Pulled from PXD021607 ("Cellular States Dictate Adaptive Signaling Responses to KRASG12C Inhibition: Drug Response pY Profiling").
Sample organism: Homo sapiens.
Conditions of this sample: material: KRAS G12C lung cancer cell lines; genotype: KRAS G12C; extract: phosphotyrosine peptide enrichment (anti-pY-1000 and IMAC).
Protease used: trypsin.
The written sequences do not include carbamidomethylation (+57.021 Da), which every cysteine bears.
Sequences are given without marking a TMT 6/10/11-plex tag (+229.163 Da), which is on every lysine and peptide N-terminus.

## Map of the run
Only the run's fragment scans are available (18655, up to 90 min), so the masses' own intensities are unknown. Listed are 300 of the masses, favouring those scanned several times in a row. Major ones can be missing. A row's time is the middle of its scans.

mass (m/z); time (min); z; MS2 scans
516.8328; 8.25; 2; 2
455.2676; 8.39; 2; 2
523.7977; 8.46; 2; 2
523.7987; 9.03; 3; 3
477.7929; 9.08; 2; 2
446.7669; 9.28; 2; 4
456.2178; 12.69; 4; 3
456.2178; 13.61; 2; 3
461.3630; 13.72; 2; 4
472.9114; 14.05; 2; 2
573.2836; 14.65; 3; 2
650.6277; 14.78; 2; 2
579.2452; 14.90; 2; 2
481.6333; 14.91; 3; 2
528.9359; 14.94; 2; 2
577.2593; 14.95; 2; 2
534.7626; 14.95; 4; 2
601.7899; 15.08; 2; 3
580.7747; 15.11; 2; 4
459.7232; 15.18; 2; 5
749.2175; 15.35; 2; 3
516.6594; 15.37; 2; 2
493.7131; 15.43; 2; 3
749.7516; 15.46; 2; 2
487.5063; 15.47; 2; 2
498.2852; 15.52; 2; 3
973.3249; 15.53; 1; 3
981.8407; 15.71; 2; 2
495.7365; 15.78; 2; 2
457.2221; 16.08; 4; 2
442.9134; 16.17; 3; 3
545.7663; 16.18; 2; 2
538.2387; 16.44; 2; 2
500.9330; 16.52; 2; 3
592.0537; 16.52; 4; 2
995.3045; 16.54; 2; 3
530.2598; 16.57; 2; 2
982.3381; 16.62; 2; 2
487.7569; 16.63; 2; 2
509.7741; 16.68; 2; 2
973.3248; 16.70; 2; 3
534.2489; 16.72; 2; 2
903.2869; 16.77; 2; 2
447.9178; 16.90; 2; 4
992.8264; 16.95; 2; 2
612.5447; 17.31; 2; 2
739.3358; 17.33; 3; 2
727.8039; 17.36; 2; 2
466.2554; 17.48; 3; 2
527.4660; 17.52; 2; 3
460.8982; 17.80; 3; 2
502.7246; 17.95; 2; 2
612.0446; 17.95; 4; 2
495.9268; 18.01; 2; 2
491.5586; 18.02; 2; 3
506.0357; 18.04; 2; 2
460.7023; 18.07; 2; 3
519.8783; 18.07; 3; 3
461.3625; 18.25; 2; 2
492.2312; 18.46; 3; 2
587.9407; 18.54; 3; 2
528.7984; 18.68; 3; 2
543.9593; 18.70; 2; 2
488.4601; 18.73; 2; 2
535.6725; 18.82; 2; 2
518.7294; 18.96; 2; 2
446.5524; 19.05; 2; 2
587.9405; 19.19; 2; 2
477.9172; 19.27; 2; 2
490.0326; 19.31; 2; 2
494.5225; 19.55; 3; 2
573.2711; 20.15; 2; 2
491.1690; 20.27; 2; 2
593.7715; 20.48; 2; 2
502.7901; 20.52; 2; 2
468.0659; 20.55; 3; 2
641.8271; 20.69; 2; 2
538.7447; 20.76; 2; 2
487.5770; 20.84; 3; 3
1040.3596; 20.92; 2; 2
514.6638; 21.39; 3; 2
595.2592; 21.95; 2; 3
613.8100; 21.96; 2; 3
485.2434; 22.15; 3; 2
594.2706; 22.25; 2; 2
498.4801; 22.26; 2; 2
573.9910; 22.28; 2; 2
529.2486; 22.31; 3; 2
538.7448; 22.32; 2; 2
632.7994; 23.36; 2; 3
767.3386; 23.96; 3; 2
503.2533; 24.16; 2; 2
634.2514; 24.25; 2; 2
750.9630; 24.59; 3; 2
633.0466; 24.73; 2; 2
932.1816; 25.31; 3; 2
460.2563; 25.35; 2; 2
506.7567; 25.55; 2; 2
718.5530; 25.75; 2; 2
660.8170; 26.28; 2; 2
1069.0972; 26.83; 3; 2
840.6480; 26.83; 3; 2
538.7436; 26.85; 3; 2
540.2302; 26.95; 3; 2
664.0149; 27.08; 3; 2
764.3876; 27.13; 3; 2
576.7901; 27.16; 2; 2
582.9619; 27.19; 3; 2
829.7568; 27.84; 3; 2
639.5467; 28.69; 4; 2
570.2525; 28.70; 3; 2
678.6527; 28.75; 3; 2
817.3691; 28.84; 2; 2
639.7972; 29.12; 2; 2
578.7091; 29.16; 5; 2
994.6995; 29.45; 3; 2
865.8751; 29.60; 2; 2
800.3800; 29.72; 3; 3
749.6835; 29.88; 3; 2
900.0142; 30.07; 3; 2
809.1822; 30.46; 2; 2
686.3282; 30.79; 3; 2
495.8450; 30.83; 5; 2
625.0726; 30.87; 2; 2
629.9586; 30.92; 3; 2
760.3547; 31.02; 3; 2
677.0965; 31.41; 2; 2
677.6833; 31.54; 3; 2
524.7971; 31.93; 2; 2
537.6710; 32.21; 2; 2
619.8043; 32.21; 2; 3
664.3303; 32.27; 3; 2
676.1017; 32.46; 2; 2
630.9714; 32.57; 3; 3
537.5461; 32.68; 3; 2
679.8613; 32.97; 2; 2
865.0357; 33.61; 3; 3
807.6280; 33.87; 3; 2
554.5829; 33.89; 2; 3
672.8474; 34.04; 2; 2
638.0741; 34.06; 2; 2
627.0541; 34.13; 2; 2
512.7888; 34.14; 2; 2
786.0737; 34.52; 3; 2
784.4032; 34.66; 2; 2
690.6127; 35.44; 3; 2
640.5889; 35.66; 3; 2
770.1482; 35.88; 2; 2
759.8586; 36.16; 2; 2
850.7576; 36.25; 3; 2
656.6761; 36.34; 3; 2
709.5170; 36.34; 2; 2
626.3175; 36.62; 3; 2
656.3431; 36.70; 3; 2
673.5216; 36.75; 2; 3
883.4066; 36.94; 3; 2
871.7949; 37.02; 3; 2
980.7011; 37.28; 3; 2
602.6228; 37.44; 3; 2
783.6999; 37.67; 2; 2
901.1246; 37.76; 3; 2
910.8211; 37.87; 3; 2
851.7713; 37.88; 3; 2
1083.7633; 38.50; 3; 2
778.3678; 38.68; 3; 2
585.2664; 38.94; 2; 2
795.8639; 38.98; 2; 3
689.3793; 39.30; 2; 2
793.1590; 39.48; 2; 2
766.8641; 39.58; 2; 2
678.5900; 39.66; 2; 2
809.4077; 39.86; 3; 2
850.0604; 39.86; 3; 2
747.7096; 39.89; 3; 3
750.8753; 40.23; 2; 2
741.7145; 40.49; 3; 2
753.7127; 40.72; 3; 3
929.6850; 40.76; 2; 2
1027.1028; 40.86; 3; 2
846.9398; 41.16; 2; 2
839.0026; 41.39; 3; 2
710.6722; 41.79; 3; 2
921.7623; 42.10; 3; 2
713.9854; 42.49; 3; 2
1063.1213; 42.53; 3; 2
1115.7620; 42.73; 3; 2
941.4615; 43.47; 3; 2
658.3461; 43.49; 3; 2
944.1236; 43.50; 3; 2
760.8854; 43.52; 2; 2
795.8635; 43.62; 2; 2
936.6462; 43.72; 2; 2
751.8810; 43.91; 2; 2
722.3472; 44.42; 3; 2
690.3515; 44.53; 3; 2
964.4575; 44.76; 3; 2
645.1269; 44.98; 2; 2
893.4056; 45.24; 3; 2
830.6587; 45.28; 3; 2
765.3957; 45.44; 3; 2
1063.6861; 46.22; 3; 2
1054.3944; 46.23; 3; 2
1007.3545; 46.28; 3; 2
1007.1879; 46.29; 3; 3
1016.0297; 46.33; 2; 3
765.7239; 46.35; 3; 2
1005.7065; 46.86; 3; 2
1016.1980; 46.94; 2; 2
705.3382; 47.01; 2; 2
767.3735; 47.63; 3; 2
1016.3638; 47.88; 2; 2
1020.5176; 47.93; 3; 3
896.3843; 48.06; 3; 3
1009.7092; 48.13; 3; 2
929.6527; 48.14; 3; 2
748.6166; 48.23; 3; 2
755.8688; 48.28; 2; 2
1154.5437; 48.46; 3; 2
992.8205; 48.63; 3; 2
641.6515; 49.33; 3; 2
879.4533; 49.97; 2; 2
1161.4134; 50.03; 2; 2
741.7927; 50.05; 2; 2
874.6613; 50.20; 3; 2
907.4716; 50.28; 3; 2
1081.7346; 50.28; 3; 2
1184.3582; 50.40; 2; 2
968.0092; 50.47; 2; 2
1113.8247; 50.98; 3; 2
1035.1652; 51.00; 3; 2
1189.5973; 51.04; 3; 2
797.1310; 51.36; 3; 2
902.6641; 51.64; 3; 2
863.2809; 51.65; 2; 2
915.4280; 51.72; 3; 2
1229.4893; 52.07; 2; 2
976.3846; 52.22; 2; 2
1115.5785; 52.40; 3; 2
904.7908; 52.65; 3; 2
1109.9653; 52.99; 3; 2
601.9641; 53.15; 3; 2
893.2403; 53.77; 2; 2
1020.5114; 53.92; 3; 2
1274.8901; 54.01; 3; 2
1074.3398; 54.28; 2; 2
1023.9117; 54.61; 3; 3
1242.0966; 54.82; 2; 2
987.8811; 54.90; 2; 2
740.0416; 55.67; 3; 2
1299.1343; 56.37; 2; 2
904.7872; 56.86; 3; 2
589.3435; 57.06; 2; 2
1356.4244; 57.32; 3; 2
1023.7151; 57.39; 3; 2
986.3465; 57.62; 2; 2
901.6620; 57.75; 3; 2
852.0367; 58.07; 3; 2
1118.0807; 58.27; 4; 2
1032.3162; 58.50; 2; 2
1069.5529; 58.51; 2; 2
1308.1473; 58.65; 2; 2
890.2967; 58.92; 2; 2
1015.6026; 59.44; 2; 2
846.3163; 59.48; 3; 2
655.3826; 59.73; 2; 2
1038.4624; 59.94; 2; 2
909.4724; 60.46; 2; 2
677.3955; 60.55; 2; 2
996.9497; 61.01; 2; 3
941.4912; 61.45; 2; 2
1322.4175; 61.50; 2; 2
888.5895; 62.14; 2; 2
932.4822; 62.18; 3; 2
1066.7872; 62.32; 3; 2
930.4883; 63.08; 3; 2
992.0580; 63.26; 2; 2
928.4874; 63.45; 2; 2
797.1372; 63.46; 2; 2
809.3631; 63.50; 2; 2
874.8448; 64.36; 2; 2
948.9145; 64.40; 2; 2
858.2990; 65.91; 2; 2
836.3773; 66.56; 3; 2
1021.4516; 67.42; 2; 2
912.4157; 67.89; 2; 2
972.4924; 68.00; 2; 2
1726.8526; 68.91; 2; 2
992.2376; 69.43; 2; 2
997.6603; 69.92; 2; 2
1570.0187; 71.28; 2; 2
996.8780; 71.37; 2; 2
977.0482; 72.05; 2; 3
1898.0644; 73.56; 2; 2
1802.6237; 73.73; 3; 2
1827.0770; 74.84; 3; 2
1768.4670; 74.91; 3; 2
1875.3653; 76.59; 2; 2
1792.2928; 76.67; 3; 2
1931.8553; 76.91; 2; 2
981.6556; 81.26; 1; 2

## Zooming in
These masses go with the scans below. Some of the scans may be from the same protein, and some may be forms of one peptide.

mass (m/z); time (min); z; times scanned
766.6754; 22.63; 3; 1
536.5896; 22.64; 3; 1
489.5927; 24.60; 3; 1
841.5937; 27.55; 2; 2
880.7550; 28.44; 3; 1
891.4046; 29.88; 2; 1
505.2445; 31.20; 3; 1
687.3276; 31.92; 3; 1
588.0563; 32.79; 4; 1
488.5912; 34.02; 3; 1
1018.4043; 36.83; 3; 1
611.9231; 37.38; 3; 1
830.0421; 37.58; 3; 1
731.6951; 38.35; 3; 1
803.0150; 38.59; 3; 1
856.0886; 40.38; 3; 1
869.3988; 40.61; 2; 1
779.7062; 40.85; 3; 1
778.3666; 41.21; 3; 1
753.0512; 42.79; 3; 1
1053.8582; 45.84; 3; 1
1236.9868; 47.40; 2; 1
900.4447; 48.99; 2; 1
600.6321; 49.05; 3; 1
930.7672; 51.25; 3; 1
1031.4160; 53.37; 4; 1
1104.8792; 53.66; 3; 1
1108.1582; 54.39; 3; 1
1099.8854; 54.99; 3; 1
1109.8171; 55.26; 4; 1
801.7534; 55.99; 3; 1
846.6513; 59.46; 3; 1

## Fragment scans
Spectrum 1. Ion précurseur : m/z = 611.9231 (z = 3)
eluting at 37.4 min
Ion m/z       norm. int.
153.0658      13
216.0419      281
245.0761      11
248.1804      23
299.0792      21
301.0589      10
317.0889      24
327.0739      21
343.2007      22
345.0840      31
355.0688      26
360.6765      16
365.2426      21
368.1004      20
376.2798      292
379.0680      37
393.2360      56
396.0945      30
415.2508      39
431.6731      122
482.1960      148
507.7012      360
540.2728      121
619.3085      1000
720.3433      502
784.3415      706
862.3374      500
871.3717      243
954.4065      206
Assignment: YM(+15.99)EDSTY(+79.97)Y(+79.97)K
Certainty: firm, 99%
Lower-ranked matches: nothing close
Source protein: Focal adhesion kinase 1 (PTK2, Q05397)
Peaks accounted for: 376.2798 [y1], 619.3085 [y2], 862.3374 [y3], 431.6731 [y3++], 482.1960 [y4++], 393.2360 [b1], 540.2728 [b2], 784.3415 [b4], 871.3717 [b5], 720.3433 [b4-CH4SO], 954.4065 [b6-H2O], 365.2426 [a1], 245.0761 [internal ED], 317.0889 [internal TY(+79.97)-CO], 327.0739 [internal TY(+79.97)-H2O], 345.0840 [internal TY(+79.97)], 216.0419 [immonium Y(ph)]

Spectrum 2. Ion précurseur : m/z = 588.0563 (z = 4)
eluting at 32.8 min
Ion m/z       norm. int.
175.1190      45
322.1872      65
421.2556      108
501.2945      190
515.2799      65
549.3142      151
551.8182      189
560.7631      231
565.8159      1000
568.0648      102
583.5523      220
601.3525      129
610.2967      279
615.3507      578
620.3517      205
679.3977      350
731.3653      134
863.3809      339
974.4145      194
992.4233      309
Assignment: no peptide assigned

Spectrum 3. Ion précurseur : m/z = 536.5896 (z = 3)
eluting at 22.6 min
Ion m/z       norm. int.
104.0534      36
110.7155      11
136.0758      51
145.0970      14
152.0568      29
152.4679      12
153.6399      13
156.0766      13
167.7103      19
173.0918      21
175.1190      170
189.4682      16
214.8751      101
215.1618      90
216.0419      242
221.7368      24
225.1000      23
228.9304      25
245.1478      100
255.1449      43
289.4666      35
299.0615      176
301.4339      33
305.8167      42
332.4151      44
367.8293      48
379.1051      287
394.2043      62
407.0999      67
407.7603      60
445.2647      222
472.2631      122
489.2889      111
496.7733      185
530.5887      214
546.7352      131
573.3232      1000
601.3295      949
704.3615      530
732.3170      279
Assignment: SQAGMTAY(+79.97)GTRR
Certainty: good, 95%
Lower-ranked matches: nothing close
Source protein: Calponin-3 (CNN3, Q15417)
Peaks accounted for: 175.1190 [y1], 489.2889 [y4], 245.1478 [y4++], 732.3170 [y5], 546.7352 [y9++], 445.2647 [b2], 573.3232 [b4], 704.3615 [b5], 472.2631 [y4-NH3], 530.5887 [precursor-H2O+++], 145.0970 [internal TA-CO], 173.0918 [internal TA], 104.0534 [immonium M], 136.0758 [immonium Y], 216.0419 [immonium Y(ph)]

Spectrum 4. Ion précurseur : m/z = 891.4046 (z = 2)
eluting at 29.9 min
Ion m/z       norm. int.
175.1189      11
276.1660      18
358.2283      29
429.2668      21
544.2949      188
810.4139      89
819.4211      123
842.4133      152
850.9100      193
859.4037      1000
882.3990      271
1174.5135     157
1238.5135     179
Assignment: QADSEM(+15.99)TGY(+79.97)VVTR
Certainty: good, 85%
Lower-ranked matches: nothing close
Source protein: Mitogen-activated protein kinase 12 (MAPK12, P53778)
Peaks accounted for: 175.1189 [y1], 276.1660 [y2], 1238.5135 [y10], 358.2283 [b1], 429.2668 [b2], 544.2949 [b3], 1174.5135 [y10-CH4SO], 842.4133 [precursor-H3PO4++], 859.4037 [precursor-CH4SO++], 882.3990 [precursor-H2O++]

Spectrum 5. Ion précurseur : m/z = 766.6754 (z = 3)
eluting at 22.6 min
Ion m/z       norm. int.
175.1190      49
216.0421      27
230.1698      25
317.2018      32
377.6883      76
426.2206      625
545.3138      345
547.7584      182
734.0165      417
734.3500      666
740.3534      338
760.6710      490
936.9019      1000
Assignment: SLDNNY(+79.97)STPNERGDHNR
Certainty: good, 85%
Lower-ranked matches: nothing close
Source protein: Catenin delta-1 (CTNND1, O60716)
Peaks accounted for: 175.1190 [y1], 426.2206 [y3], 377.6883 [y6++], 547.7584 [y9++], 317.2018 [b1], 545.3138 [b3], 936.9019 [b14++], 734.0165 [precursor-H3PO4+++], 760.6710 [precursor-H2O+++], 216.0421 [immonium Y(ph)], 230.1698 [whole tag], 734.3500 [precursor-H3PO4+++ 13C]

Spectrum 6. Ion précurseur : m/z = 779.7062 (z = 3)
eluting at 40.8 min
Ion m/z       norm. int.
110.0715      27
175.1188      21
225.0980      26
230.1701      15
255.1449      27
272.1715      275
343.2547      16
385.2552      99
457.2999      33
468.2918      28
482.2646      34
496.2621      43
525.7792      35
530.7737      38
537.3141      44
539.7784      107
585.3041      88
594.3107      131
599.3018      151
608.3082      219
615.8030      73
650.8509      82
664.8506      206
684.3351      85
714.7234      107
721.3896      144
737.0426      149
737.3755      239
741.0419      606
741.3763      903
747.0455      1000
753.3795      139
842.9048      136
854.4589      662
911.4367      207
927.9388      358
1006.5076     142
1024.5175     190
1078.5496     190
Assignment: LNGPQDHSHLLY(+79.97)ST(+79.97)IPR
Certainty: fair, 80%
Lower-ranked matches: LNGPQDHSHLLYS(+79.97)T(+79.97)IPR - speculative, 10%; LNGPQDHSHLLY(+79.97)S(+79.97)TIPR - speculative, 10%
Source protein: Catenin delta-1 (CTNND1, O60716)
Fragments explained for the leading candidate: 175.1188 [y1], 272.1715 [y2], 385.2552 [y3], 343.2547 [b1], 457.2999 [b2], 854.4589 [b6], 496.2621 [b7++], 1078.5496 [b8], 539.7784 [b8++], 608.3082 [b9++], 664.8506 [b10++], 721.3896 [b11++], 842.9048 [b12++], 255.1449 [y2-NH3], 468.2918 [y4-H3PO4], 911.4367 [y7-H3PO4], 1024.5175 [y8-H3PO4], 530.7737 [b8-H2O++], 599.3018 [b9-H2O++], 927.9388 [b14-H3PO4++], 747.0455 [precursor-H3PO4+++], 225.0980 [internal HS], 110.0715 [immonium H], 230.1701 [whole tag]

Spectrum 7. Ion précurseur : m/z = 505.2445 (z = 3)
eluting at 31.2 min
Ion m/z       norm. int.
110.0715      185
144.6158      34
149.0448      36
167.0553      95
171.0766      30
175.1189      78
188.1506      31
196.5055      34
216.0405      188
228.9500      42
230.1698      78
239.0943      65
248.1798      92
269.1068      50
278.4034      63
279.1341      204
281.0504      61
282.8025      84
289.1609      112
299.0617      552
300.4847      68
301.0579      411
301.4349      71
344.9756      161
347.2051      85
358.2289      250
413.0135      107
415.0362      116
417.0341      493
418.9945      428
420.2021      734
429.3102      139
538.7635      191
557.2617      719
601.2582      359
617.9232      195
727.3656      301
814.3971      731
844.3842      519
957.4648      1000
Assignment: QY(+79.97)VSGLHMNR
Certainty: firm, 99%
Lower-ranked matches: nothing close
Source protein: Histamine H1 receptor (HRH1, P35367)
Peaks accounted for: 175.1189 [y1], 289.1609 [y2], 420.2021 [y3], 557.2617 [y4], 279.1341 [y4++], 727.3656 [y6], 814.3971 [y7], 358.2289 [b1], 601.2582 [b2], 844.3842 [b5], 957.4648 [b6], 538.7635 [b7-H2O++], 269.1068 [internal HM], 110.0715 [immonium H], 216.0405 [immonium Y(ph)], 230.1698 [whole tag]

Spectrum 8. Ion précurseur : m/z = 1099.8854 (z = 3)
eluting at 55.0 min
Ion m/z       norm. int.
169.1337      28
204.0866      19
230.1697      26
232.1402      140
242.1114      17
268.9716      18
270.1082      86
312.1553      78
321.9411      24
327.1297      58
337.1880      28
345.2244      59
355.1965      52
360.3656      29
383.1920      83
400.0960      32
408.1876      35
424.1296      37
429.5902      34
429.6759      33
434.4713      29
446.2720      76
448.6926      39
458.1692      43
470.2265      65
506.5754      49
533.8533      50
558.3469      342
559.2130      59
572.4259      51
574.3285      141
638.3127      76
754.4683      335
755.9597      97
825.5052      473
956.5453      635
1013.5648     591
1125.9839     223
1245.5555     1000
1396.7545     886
Assignment: TVQPVAMGPDGLPVDASSVSNNY(+79.97)IQTLGR selected as M+2
Certainty: good, 85%
Lower-ranked matches: nothing close
Source protein: Catenin delta-1 (CTNND1, O60716)
Peaks accounted for: 232.1402 [y2], 345.2244 [y3], 446.2720 [y4], 574.3285 [y5], 1245.5555 [y10], 558.3469 [b3], 754.4683 [b5], 825.5052 [b6], 956.5453 [b7], 1013.5648 [b8], 270.1082 [internal GPD], 312.1553 [internal PVD], 327.1297 [internal GPDG], 383.1920 [internal PDGL], 470.2265 [internal PVDAS], 230.1697 [whole tag]

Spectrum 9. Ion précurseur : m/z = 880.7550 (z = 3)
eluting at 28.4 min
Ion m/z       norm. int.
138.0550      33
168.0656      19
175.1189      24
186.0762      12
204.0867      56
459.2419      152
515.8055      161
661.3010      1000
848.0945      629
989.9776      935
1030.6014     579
Assignment: NDSDPTY(+79.97)GQQGHPNTWKR selected as M+1
Certainty: tentative, 55%
Lower-ranked matches: nothing close
Source protein: Lipoma-preferred partner (LPP, Q93052), if the peptide is right
Peaks accounted for: 175.1189 [y1], 1030.6014 [y6], 515.8055 [y6++], 989.9776 [y14++], 459.2419 [b2], 661.3010 [b4]

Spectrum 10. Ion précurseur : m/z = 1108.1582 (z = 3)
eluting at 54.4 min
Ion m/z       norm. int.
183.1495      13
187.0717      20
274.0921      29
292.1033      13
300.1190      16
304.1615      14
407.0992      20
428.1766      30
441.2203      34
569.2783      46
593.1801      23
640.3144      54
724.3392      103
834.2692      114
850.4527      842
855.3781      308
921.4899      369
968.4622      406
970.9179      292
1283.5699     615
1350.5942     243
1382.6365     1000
Assignment: SYEDMIGEEVPSDQYY(+79.97)WAPLAQHER
Certainty: fair, 70%
Lower-ranked matches: SYEDMIGEEVPSDQY(+79.97)YWAPLAQHER - speculative, 25%
Source protein: Catenin delta-1 (CTNND1, O60716)
Fragments explained for the leading candidate: 304.1615 [y2], 441.2203 [y3], 569.2783 [y4], 640.3144 [y5], 850.4527 [y7], 921.4899 [y8], 1350.5942 [y10], 970.9179 [y15++], 724.3392 [b4], 855.3781 [b5], 968.4622 [b6], 1283.5699 [b9], 1382.6365 [b10], 187.0717 [internal GE], 300.1190 [internal PSD], 407.0992 [internal YY(+79.97)], 428.1766 [internal PSDQ], 593.1801 [internal YY(+79.97)W], 834.2692 [internal PSDQYY(+79.97)]

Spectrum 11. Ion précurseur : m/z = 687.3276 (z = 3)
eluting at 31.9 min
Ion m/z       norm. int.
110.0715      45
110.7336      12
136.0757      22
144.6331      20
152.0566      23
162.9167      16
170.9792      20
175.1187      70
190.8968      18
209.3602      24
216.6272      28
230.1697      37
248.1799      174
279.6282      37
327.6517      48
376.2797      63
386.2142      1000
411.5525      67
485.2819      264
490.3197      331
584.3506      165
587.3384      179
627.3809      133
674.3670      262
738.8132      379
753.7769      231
Assignment: AASQSTTDY(+79.97)NQVVPNR
Certainty: fair, 80%
Lower-ranked matches: AASQSTT(+79.97)DYNQVVPNR - speculative, 5%
Source protein: Rho GTPase-activating protein 21 (ARHGAP21, Q5T5U3)
Fragments explained for the leading candidate: 175.1187 [y1], 386.2142 [y3], 485.2819 [y4], 584.3506 [y5], 587.3384 [b4], 674.3670 [b5], 136.0757 [immonium Y], 230.1697 [whole tag]

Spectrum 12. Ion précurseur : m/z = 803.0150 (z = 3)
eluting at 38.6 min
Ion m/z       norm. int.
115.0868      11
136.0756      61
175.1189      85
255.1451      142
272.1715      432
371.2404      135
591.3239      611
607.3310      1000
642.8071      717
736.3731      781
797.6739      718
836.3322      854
Assignment: YVDEYRNDY(+79.97)CEGYVPR
Certainty: good, 90%
Lower-ranked matches: nothing close
Source protein: Dual specificity protein kinase CLK4 (CLK4, Q9HAZ1)
Peaks accounted for: 175.1189 [y1], 272.1715 [y2], 371.2404 [y3], 591.3239 [y5], 836.3322 [y12++], 607.3310 [b3], 736.3731 [b4], 642.8071 [b8++], 255.1451 [y2-NH3], 136.0756 [immonium Y]

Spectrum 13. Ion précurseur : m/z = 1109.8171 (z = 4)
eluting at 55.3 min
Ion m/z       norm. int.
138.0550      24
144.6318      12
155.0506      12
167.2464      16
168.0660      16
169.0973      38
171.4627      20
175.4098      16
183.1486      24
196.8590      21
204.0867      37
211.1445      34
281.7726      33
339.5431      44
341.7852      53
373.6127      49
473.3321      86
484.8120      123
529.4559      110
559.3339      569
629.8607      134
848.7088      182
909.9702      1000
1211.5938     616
Assignment: LTDPKEDPIY(+79.97)DEPEGLAPVPPQGLY(+79.97)DLPREPK
Certainty: tentative, 60%
Lower-ranked matches: nothing close
Source protein: Docking protein 1 (DOK1, Q99704), if the peptide is right
Peaks accounted for: 473.3321 [y2], 484.8120 [y6++], 909.9702 [y13++], 559.3339 [b3], 1211.5938 [b17++], 169.0973 [internal AP], 183.1486 [internal PI-CO], 211.1445 [internal PI]

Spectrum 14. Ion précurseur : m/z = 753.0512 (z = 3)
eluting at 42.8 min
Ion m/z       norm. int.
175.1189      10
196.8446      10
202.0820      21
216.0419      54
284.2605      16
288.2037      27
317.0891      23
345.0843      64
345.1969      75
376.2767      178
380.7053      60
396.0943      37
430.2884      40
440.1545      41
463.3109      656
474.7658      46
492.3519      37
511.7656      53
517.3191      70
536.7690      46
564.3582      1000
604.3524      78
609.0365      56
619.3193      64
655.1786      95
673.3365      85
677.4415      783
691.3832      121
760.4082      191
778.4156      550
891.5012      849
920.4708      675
Assignment: SLSSSSIGSNSTY(+79.97)LTSK
Certainty: fair, 65%
Lower-ranked matches: SLSSSSIGSNS(+79.97)TYLTSK - speculative, 15%; SLSSSSIGS(+79.97)NSTYLTSK - speculative, 10%; SLSSSSIGSNST(+79.97)YLTSK - speculative, 10%
Source protein: Adhesion G-protein coupled receptor G6 (ADGRG6, Q86SQ4)
Fragments explained for the leading candidate: 376.2767 [y1], 463.3109 [y2], 564.3582 [y3], 677.4415 [y4], 920.4708 [y5], 430.2884 [b2], 517.3191 [b3], 604.3524 [b4], 691.3832 [b5], 778.4156 [b6], 891.5012 [b7], 760.4082 [b6-H2O], 202.0820 [internal SN], 317.0891 [internal TY(+79.97)-CO], 345.0843 [internal TY(+79.97)], 216.0419 [immonium Y(ph)]

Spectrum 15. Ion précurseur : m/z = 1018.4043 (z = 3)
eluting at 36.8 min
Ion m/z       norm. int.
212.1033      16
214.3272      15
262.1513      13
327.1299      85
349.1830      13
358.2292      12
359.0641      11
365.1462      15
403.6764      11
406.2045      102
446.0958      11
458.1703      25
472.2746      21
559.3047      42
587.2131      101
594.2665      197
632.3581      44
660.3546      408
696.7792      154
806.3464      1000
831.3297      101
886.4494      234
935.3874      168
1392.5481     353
Assignment: QNSTPESDY(+79.97)DNTPNDMEPDGMGSSR
Certainty: tentative, 60%
Lower-ranked matches: QNSTPESDYDNT(+79.97)PNDMEPDGMGSSR - speculative, 25%; QNSTPES(+79.97)DYDNTPNDMEPDGMGSSR - speculative, 15%
Source protein: ARF GTPase-activating protein GIT2 (GIT2, Q14161)
Fragments explained for the leading candidate: 262.1513 [y2], 349.1830 [y3], 406.2045 [y4], 594.2665 [y6], 806.3464 [y8], 403.6764 [y8++], 935.3874 [y9], 1392.5481 [y13], 696.7792 [y13++], 358.2292 [b1], 472.2746 [b2], 559.3047 [b3], 660.3546 [b4], 886.4494 [b6], 632.3581 [a4], 212.1033 [internal PN], 327.1299 [internal PND], 359.0641 [internal DY(+79.97)], 446.0958 [internal SDY(+79.97)], 458.1703 [internal PNDM], 587.2131 [internal PNDME]

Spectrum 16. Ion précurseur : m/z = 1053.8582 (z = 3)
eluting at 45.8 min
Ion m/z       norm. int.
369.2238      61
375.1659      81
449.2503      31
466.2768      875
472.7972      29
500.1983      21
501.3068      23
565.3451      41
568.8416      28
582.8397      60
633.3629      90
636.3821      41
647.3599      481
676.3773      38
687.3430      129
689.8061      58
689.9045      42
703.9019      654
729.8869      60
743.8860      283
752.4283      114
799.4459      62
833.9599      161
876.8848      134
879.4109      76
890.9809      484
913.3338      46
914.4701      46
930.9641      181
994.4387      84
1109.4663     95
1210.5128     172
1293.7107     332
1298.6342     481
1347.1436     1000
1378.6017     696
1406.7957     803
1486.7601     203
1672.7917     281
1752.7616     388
Assignment: VKEEGYELPYNPATDDY(+79.97)AVPPPR selected as M+1
Certainty: firm, 99%
Lower-ranked matches: nothing close
Source protein: Docking protein 1 (DOK1, Q99704)
Peaks accounted for: 369.2238 [y3], 466.2768 [y4], 565.3451 [y5], 636.3821 [y6], 879.4109 [y7], 994.4387 [y8], 1109.4663 [y9], 1210.5128 [y10], 1378.6017 [y12], 689.8061 [y12++], 1752.7616 [y15], 876.8848 [y15++], 472.7972 [b4++], 501.3068 [b5++], 582.8397 [b6++], 1293.7107 [b7], 647.3599 [b7++], 1406.7957 [b8], 703.9019 [b8++], 752.4283 [b9++], 833.9599 [b10++], 890.9809 [b11++], 1347.1436 [b19++], 449.2503 [y4-NH3], 375.1659 [internal PYN], 500.1983 [internal PATDD]

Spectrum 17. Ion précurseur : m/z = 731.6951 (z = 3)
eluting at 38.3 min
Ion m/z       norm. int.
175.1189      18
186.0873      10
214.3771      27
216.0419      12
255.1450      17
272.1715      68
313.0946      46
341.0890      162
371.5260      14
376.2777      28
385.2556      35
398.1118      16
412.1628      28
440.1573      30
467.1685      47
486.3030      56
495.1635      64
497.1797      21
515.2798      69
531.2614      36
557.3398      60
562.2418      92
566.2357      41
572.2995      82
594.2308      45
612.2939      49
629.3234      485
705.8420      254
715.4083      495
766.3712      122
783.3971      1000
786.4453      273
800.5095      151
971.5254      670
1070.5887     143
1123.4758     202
Assignment: NGNGGPGPY(+79.97)VGQAGTATLPR
Certainty: firm, 99%
Lower-ranked matches: nothing close
Source protein: Catenin delta-1 (CTNND1, O60716)
Peaks accounted for: 175.1189 [y1], 272.1715 [y2], 385.2556 [y3], 486.3030 [y4], 557.3398 [y5], 715.4083 [y7], 786.4453 [y8], 971.5254 [y10], 1070.5887 [y11], 705.8420 [y13++], 515.2798 [b3], 572.2995 [b4], 629.3234 [b5], 783.3971 [b7], 1123.4758 [b9], 255.1450 [y2-NH3], 612.2939 [b5-NH3], 766.3712 [b7-NH3], 186.0873 [internal GQ], 313.0946 [internal PY(+79.97)-CO], 341.0890 [internal PY(+79.97)], 398.1118 [internal GPY(+79.97)], 440.1573 [internal PY(+79.97)V], 495.1635 [internal PGPY(+79.97)], 497.1797 [internal GPY(+79.97)V], 594.2308 [internal PGPY(+79.97)V], 216.0419 [immonium Y(ph)]

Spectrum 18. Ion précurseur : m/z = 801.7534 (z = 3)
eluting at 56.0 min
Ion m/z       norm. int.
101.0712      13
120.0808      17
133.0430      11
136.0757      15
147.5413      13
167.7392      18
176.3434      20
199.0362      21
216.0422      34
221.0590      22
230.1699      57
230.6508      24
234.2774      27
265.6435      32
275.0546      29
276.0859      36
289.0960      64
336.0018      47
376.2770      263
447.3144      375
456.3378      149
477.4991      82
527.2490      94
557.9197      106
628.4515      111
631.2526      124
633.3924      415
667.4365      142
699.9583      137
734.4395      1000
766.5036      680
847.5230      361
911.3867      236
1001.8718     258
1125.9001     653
Assignment: LLGPGVNY(+79.97)SGCQITWAK selected as M+1
Certainty: fair, 80%
Lower-ranked matches: LLGPGVNYS(+79.97)GCQITWAK selected as M+1 - speculative, 15%
Source protein: Signal transducer and activator of transcription 3 (STAT3, P40763)
Fragments explained for the leading candidate: 376.2770 [y1], 447.3144 [y2], 633.3924 [y3], 734.4395 [y4], 847.5230 [y5], 456.3378 [b2], 667.4365 [b5], 766.5036 [b6], 289.0960 [internal CQ], 101.0712 [immonium Q], 133.0430 [immonium C(cam)], 136.0757 [immonium Y], 216.0422 [immonium Y(ph)], 230.1699 [whole tag]

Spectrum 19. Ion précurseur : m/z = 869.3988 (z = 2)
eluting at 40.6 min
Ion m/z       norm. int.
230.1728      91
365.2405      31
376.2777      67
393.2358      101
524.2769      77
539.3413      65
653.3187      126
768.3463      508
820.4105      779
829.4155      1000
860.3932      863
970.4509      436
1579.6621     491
Assignment: YMEDSTY(+79.97)YK
Certainty: good, 90%
Lower-ranked matches: YMEDSTYY(+79.97)K - speculative, 5%
Source protein: Focal adhesion kinase 1 (PTK2, Q05397)
Fragments explained for the leading candidate: 376.2777 [y1], 539.3413 [y2], 970.4509 [y5], 393.2358 [b1], 524.2769 [b2], 653.3187 [b3], 768.3463 [b4], 365.2405 [a1], 820.4105 [precursor-H3PO4++], 860.3932 [precursor-H2O++], 230.1728 [whole tag]

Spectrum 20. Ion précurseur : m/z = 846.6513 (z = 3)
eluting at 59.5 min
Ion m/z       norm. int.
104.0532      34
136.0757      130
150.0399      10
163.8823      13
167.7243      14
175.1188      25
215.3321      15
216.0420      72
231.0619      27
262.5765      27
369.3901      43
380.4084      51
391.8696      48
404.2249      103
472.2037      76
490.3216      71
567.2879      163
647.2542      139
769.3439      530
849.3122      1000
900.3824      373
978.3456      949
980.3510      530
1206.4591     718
Assignment: SMGY(+79.97)DDLDYGMMSDY(+79.97)GTAR selected as M+1
Certainty: tentative, 55%
Lower-ranked matches: SMGY(+79.97)DDLDY(+79.97)GMMSDYGTAR selected as M+1 - speculative, 30%
Source protein: Catenin delta-1 (CTNND1, O60716)
Fragments explained for the leading candidate: 175.1188 [y1], 404.2249 [y4], 647.2542 [y5], 849.3122 [y7], 980.3510 [y8], 978.3456 [b6], 1206.4591 [b8], 231.0619 [internal DD], 104.0532 [immonium M], 136.0757 [immonium Y], 216.0420 [immonium Y(ph)]

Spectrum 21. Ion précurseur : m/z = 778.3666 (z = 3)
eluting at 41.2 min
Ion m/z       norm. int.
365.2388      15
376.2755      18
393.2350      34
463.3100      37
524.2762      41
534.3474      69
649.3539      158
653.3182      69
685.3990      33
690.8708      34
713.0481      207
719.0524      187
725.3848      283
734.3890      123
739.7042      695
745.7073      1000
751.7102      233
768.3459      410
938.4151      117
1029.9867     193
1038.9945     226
Relative to scan 19, the neutral mass is about 595.29 Da heavier. Shared peaks include scan 19's b1, b2, b3, b4 and y1.
Assignment: YMEDST(+79.97)YY(+79.97)KASK
Certainty: tentative, 60%
Lower-ranked matches: YMEDST(+79.97)Y(+79.97)YKASK - speculative, 35%
Source protein: Focal adhesion kinase 1 (PTK2, Q05397)
Fragments explained for the leading candidate: 376.2755 [y1], 463.3100 [y2], 534.3474 [y3], 649.3539 [y6++], 393.2350 [b1], 524.2762 [b2], 653.3182 [b3], 768.3459 [b4], 690.8708 [y7-H3PO4++], 734.3890 [y8-H3PO4++], 938.4151 [b6-H3PO4], 365.2388 [a1], 745.7073 [precursor-H3PO4+++]

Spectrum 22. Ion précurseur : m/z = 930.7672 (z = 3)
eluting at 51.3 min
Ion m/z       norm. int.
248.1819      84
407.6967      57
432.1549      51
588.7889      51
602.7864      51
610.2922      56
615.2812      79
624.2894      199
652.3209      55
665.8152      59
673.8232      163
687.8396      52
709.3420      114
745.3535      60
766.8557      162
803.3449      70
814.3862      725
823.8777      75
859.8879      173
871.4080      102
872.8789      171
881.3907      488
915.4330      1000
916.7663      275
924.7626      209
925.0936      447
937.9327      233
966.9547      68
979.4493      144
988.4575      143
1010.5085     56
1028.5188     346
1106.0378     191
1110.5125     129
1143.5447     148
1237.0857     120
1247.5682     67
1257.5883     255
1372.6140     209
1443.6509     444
Assignment: GQVPYPGM(+15.99)SN(+0.98)HEAFLRVDAGY(+79.97)R
Certainty: speculative, 20%
Lower-ranked matches: GQ(+0.98)VPYPGM(+15.99)SNHEAFLRVDAGY(+79.97)R - speculative, 5%
Source protein: Protein-tyrosine kinase 6 (PTK6, Q13882), if the peptide is right
Fragments explained for the leading candidate: 588.7889 [y9++], 624.2894 [y10++], 937.9327 [b15++], 872.8789 [b14-NH3++], 924.7626 [precursor-H2O+++], 925.0936 [precursor-NH3+++]

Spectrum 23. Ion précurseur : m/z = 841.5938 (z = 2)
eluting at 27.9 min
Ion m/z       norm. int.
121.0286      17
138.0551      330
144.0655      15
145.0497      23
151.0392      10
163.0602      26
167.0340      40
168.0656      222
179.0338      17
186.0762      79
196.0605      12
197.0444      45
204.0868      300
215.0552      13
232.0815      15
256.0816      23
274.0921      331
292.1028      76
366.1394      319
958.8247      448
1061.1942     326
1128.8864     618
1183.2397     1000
Assignment: not identified

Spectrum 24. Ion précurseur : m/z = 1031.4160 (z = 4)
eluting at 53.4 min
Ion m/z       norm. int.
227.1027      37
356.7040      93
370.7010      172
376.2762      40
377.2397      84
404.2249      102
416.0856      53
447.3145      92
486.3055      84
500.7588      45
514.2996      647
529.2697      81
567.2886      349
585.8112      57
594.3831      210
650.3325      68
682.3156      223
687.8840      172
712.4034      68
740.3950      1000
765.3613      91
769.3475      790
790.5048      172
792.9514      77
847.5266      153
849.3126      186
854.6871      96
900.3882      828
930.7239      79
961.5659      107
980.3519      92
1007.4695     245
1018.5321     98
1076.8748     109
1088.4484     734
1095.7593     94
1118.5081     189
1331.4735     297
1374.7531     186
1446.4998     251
Assignment: FHPEPYGLEDDQRS(+79.97)MGYDDLDY(+79.97)GMMSDYGTAR selected as M+2
Certainty: fair, 70%
Lower-ranked matches: FHPEPYGLEDDQRSMGY(+79.97)DDLDY(+79.97)GMMSDYGTAR selected as M+2 - speculative, 25%
Source protein: Catenin delta-1 (CTNND1, O60716)
Fragments explained for the leading candidate: 404.2249 [y4], 567.2886 [y5], 682.3156 [y6], 769.3475 [y7], 900.3882 [y8], 1088.4484 [y10], 1331.4735 [y11], 1446.4998 [y12], 377.2397 [b1], 514.2996 [b2], 740.3950 [b4], 370.7010 [b4++], 500.7588 [b6++], 529.2697 [b7++], 585.8112 [b8++], 650.3325 [b9++], 765.3613 [b11++], 854.6871 [b19+++], 930.7239 [b21+++], 1007.4695 [b15-H3PO4++], 486.3055 [a2], 712.4034 [a4], 227.1027 [internal PE], 416.0856 [internal DY(+79.97)G]

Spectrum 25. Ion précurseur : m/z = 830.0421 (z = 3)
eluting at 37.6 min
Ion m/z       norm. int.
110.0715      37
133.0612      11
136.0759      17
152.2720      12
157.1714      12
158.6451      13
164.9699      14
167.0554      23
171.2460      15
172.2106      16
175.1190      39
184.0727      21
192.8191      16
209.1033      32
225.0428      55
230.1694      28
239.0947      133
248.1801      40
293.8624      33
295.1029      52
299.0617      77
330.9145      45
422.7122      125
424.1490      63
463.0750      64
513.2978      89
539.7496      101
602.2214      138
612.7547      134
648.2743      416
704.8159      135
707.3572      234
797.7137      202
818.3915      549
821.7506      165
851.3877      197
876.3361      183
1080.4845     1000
Assignment: GQYEHY(+79.97)HAIFDQMQQQR
Certainty: good, 90%
Lower-ranked matches: nothing close
Source protein: Serine/threonine-protein kinase Nek1 (NEK1, Q96PY6)
Peaks accounted for: 175.1190 [y1], 818.3915 [y6], 1080.4845 [y8], 707.3572 [b4], 422.7122 [b5++], 612.7547 [b7++], 648.2743 [b8++], 704.8159 [b9++], 209.1033 [internal HA], 110.0715 [immonium H], 136.0759 [immonium Y], 230.1694 [whole tag]

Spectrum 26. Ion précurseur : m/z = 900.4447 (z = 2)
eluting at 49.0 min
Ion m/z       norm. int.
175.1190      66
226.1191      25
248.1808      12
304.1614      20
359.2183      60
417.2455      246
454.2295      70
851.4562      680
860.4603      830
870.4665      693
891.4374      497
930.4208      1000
Assignment: EGY(+79.97)SALPQLDIER
Certainty: good, 90%
Lower-ranked matches: nothing close
Source protein: Serine--tRNA ligase, mitochondrial (SARS2, Q9NP81)
Peaks accounted for: 175.1190 [y1], 304.1614 [y2], 417.2455 [y3], 870.4665 [y7], 930.4208 [b6], 851.4562 [precursor-H3PO4++], 891.4374 [precursor-H2O++], 226.1191 [internal PQ], 454.2295 [internal PQLD]

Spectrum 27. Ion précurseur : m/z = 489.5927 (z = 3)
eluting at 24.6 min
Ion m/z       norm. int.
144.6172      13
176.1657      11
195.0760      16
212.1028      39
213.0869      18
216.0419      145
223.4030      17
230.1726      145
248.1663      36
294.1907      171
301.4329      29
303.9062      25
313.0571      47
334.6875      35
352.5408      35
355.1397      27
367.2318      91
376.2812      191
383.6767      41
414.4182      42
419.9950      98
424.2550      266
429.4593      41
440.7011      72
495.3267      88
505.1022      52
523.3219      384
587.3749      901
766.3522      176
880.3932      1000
Assignment: HGVY(+79.97)NPNK
Certainty: good, 95%
Lower-ranked matches: nothing close
Source protein: Malate dehydrogenase, mitochondrial (MDH2, P40926)
Peaks accounted for: 376.2812 [y1], 587.3749 [y3], 294.1907 [y3++], 367.2318 [b1], 424.2550 [b2], 523.3219 [b3], 766.3522 [b4], 383.6767 [b4++], 880.3932 [b5], 440.7011 [b5++], 495.3267 [a3], 212.1028 [internal NP], 216.0419 [immonium Y(ph)], 230.1726 [whole tag]

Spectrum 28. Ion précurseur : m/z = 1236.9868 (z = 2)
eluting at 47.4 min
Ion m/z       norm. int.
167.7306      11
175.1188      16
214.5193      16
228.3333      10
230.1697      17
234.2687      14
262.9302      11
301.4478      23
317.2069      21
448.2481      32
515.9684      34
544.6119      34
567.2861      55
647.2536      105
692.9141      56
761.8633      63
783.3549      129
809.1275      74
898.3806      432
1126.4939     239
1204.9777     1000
Assignment: SMGYDDLDYGM(+15.99)MSDY(+79.97)GTAR
Certainty: speculative, 30%
Lower-ranked matches: SMGYDDLDY(+79.97)GM(+15.99)MSDYGTAR - speculative, 30%; SMGYDDLDYGMM(+15.99)SDY(+79.97)GTAR - speculative, 25%
Source protein: Catenin delta-1 (CTNND1, O60716)
Fragments explained for the leading candidate: 175.1188 [y1], 647.2536 [y5], 448.2481 [b2], 783.3549 [b5], 898.3806 [b6], 1126.4939 [b8], 1204.9777 [precursor-CH4SO++], 230.1697 [whole tag]

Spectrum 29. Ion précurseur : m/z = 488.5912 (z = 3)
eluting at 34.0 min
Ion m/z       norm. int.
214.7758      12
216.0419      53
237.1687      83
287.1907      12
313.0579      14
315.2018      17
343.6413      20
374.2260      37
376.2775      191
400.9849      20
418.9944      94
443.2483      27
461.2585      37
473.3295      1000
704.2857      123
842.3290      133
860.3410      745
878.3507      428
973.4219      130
Assignment: GSSY(+79.97)SSIPK
Certainty: firm, 99%
Lower-ranked matches: nothing close
Source protein: Filamin-C (FLNC, Q14315)
Peaks accounted for: 376.2775 [y1], 473.3295 [y2], 237.1687 [y2++], 287.1907 [b1], 374.2260 [b2], 461.2585 [b3], 704.2857 [b4], 878.3507 [b6], 443.2483 [b3-H2O], 860.3410 [b6-H2O], 973.4219 [b7-H2O], 216.0419 [immonium Y(ph)]

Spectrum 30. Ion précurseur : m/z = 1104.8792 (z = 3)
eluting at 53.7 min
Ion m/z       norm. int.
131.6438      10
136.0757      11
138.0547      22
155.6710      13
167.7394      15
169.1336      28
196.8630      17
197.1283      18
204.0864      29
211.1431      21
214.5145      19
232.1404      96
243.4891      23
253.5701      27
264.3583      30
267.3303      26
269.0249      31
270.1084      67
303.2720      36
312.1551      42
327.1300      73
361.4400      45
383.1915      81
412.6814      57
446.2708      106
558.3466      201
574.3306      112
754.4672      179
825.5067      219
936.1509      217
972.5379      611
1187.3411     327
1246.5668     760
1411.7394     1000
Assignment: TVQPVAM(+15.99)GPDGLPVDASSVSNNY(+79.97)IQTLGR selected as M+1
Certainty: fair, 65%
Lower-ranked matches: TVQPVAM(+15.99)GPDGLPVDASSVS(+79.97)NNYIQTLGR selected as M+1 - speculative, 10%; TVQPVAM(+15.99)GPDGLPVDASS(+79.97)VSNNYIQTLGR selected as M+1 - speculative, 10%; TVQPVAM(+15.99)GPDGLPVDAS(+79.97)SVSNNYIQTLGR selected as M+1 - speculative, 5%
Source protein: Catenin delta-1 (CTNND1, O60716)
Fragments explained for the leading candidate: 232.1404 [y2], 446.2708 [y4], 574.3306 [y5], 558.3466 [b3], 754.4672 [b5], 825.5067 [b6], 972.5379 [b7], 1411.7394 [b12], 169.1336 [internal PV-CO], 197.1283 [internal PV], 211.1431 [internal LP], 270.1084 [internal GPD], 312.1551 [internal PVD], 327.1300 [internal GPDG], 383.1915 [internal PDGL], 136.0757 [immonium Y]

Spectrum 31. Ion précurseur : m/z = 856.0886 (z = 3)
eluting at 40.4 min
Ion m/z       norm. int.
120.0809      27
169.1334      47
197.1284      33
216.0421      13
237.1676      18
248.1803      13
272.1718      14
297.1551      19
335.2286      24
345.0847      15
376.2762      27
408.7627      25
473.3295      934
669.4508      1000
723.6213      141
Assignment: FQFETEVPDAY(+79.97)NM(+15.99)VPPK
Certainty: tentative, 40%
Lower-ranked matches: FQFET(+79.97)EVPDAYNM(+15.99)VPPK - speculative, 15%
Source protein: NEDD8-conjugating enzyme UBE2F (UBE2F, Q969M7), if the peptide is right
Fragments explained for the leading candidate: 376.2762 [y1], 473.3295 [y2], 237.1676 [y2++], 669.4508 [y4], 335.2286 [y4++], 169.1334 [internal VP-CO], 197.1284 [internal VP], 120.0809 [immonium F], 216.0421 [immonium Y(ph)]

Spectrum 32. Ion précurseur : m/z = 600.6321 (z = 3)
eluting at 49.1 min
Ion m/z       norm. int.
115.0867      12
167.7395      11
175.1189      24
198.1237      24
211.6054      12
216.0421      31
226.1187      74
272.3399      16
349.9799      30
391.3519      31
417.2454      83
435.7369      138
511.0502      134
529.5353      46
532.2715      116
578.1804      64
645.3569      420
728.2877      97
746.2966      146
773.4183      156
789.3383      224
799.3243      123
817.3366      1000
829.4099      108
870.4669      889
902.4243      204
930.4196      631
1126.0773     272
The same neutral mass as scan 26, in a different charge state and at about the same time. Recurring here: that scan's b6, y1, y3 and y7.
Assignment: EGY(+79.97)SALPQLDIER
Certainty: firm, 99%
Lower-ranked matches: nothing close
Source protein: Serine--tRNA ligase, mitochondrial (SARS2, Q9NP81)
Peaks accounted for: 175.1189 [y1], 417.2454 [y3], 532.2715 [y4], 645.3569 [y5], 773.4183 [y6], 870.4669 [y7], 435.7369 [y7++], 746.2966 [b4], 817.3366 [b5], 930.4196 [b6], 728.2877 [b4-H2O], 799.3243 [b5-H2O], 789.3383 [a5], 902.4243 [a6], 198.1237 [internal PQ-CO], 226.1187 [internal PQ], 216.0421 [immonium Y(ph)]

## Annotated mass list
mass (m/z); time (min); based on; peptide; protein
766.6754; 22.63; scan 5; SLDNNY(+79.97)STPNERGDHNR; CTNND1
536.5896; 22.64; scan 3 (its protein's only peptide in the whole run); SQAGMTAY(+79.97)GTRR; CNN3 (rests on one peptide)
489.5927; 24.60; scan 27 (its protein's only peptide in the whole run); HGVY(+79.97)NPNK; MDH2 (rests on one peptide)
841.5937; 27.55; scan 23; unknown; -
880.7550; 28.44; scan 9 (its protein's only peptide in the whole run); NDSDPTY(+79.97)GQQGHPNTWKR selected as M+1 (uncertain); LPP, if the peptide is right (rests on one peptide)
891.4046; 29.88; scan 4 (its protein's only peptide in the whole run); QADSEM(+15.99)TGY(+79.97)VVTR; MAPK12 (rests on one peptide)
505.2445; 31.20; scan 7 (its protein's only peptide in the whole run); QY(+79.97)VSGLHMNR; HRH1 (rests on one peptide)
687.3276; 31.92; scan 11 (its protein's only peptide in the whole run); AASQSTTDY(+79.97)NQVVPNR (site uncertain); ARHGAP21 (rests on one peptide)
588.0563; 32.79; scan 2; unknown; -
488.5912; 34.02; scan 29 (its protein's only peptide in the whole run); GSSY(+79.97)SSIPK; FLNC (rests on one peptide)
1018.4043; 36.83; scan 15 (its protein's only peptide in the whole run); QNSTPESDY(+79.97)DNTPNDMEPDGMGSSR (site uncertain); GIT2 (rests on one peptide)
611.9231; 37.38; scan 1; YM(+15.99)EDSTY(+79.97)Y(+79.97)K; PTK2
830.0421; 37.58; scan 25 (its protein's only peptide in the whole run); GQYEHY(+79.97)HAIFDQMQQQR; NEK1 (rests on one peptide)
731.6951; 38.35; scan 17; NGNGGPGPY(+79.97)VGQAGTATLPR; CTNND1
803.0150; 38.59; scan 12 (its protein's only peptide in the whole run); YVDEYRNDY(+79.97)CEGYVPR; CLK4 (rests on one peptide)
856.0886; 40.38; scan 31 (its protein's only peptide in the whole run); FQFETEVPDAY(+79.97)NM(+15.99)VPPK (only a guess); UBE2F, if the peptide is right (rests on one peptide)
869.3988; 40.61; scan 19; YMEDSTY(+79.97)YK (site uncertain); PTK2
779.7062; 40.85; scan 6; LNGPQDHSHLLY(+79.97)ST(+79.97)IPR (site uncertain); CTNND1
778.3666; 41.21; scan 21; YMEDST(+79.97)YY(+79.97)KASK (site uncertain); PTK2
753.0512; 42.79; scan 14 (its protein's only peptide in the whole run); SLSSSSIGSNSTY(+79.97)LTSK (site uncertain); ADGRG6 (rests on one peptide)
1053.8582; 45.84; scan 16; VKEEGYELPYNPATDDY(+79.97)AVPPPR selected as M+1; DOK1
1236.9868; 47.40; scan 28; SMGYDDLDYGM(+15.99)MSDY(+79.97)GTAR (site uncertain); CTNND1
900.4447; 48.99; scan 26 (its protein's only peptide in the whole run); EGY(+79.97)SALPQLDIER; SARS2 (rests on one peptide)
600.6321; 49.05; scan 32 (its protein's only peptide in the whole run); EGY(+79.97)SALPQLDIER; SARS2 (rests on one peptide)
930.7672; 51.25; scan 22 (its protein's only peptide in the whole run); GQVPYPGM(+15.99)SN(+0.98)HEAFLRVDAGY(+79.97)R (only a guess); PTK6, if the peptide is right (rests on one peptide)
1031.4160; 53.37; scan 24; FHPEPYGLEDDQRS(+79.97)MGYDDLDY(+79.97)GMMSDYGTAR selected as M+2 (site uncertain); CTNND1
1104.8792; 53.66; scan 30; TVQPVAM(+15.99)GPDGLPVDASSVSNNY(+79.97)IQTLGR selected as M+1 (site uncertain); CTNND1
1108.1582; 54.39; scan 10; SYEDMIGEEVPSDQYY(+79.97)WAPLAQHER (site uncertain); CTNND1
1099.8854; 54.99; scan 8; TVQPVAMGPDGLPVDASSVSNNY(+79.97)IQTLGR selected as M+2; CTNND1
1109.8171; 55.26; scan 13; LTDPKEDPIY(+79.97)DEPEGLAPVPPQGLY(+79.97)DLPREPK (uncertain); DOK1, if the peptide is right
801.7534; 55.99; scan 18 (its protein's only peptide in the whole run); LLGPGVNY(+79.97)SGCQITWAK selected as M+1 (site uncertain); STAT3 (rests on one peptide)
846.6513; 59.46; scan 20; SMGY(+79.97)DDLDYGMMSDY(+79.97)GTAR selected as M+1 (site uncertain); CTNND1

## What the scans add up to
- Scans 1, 19 and 21: 2 peptides of Focal adhesion kinase 1 (PTK2, Q05397). These scans cover residues 570-581 of its 1052 residues.
- Scans 5, 6, 8, 10, 17, 20, 24, 28 and 30: 7 peptides of Catenin delta-1 (CTNND1, O60716). These scans cover residues 85-101, 152-180, 185-204, 275-306, 320-344 and 899-915 of its 968 residues.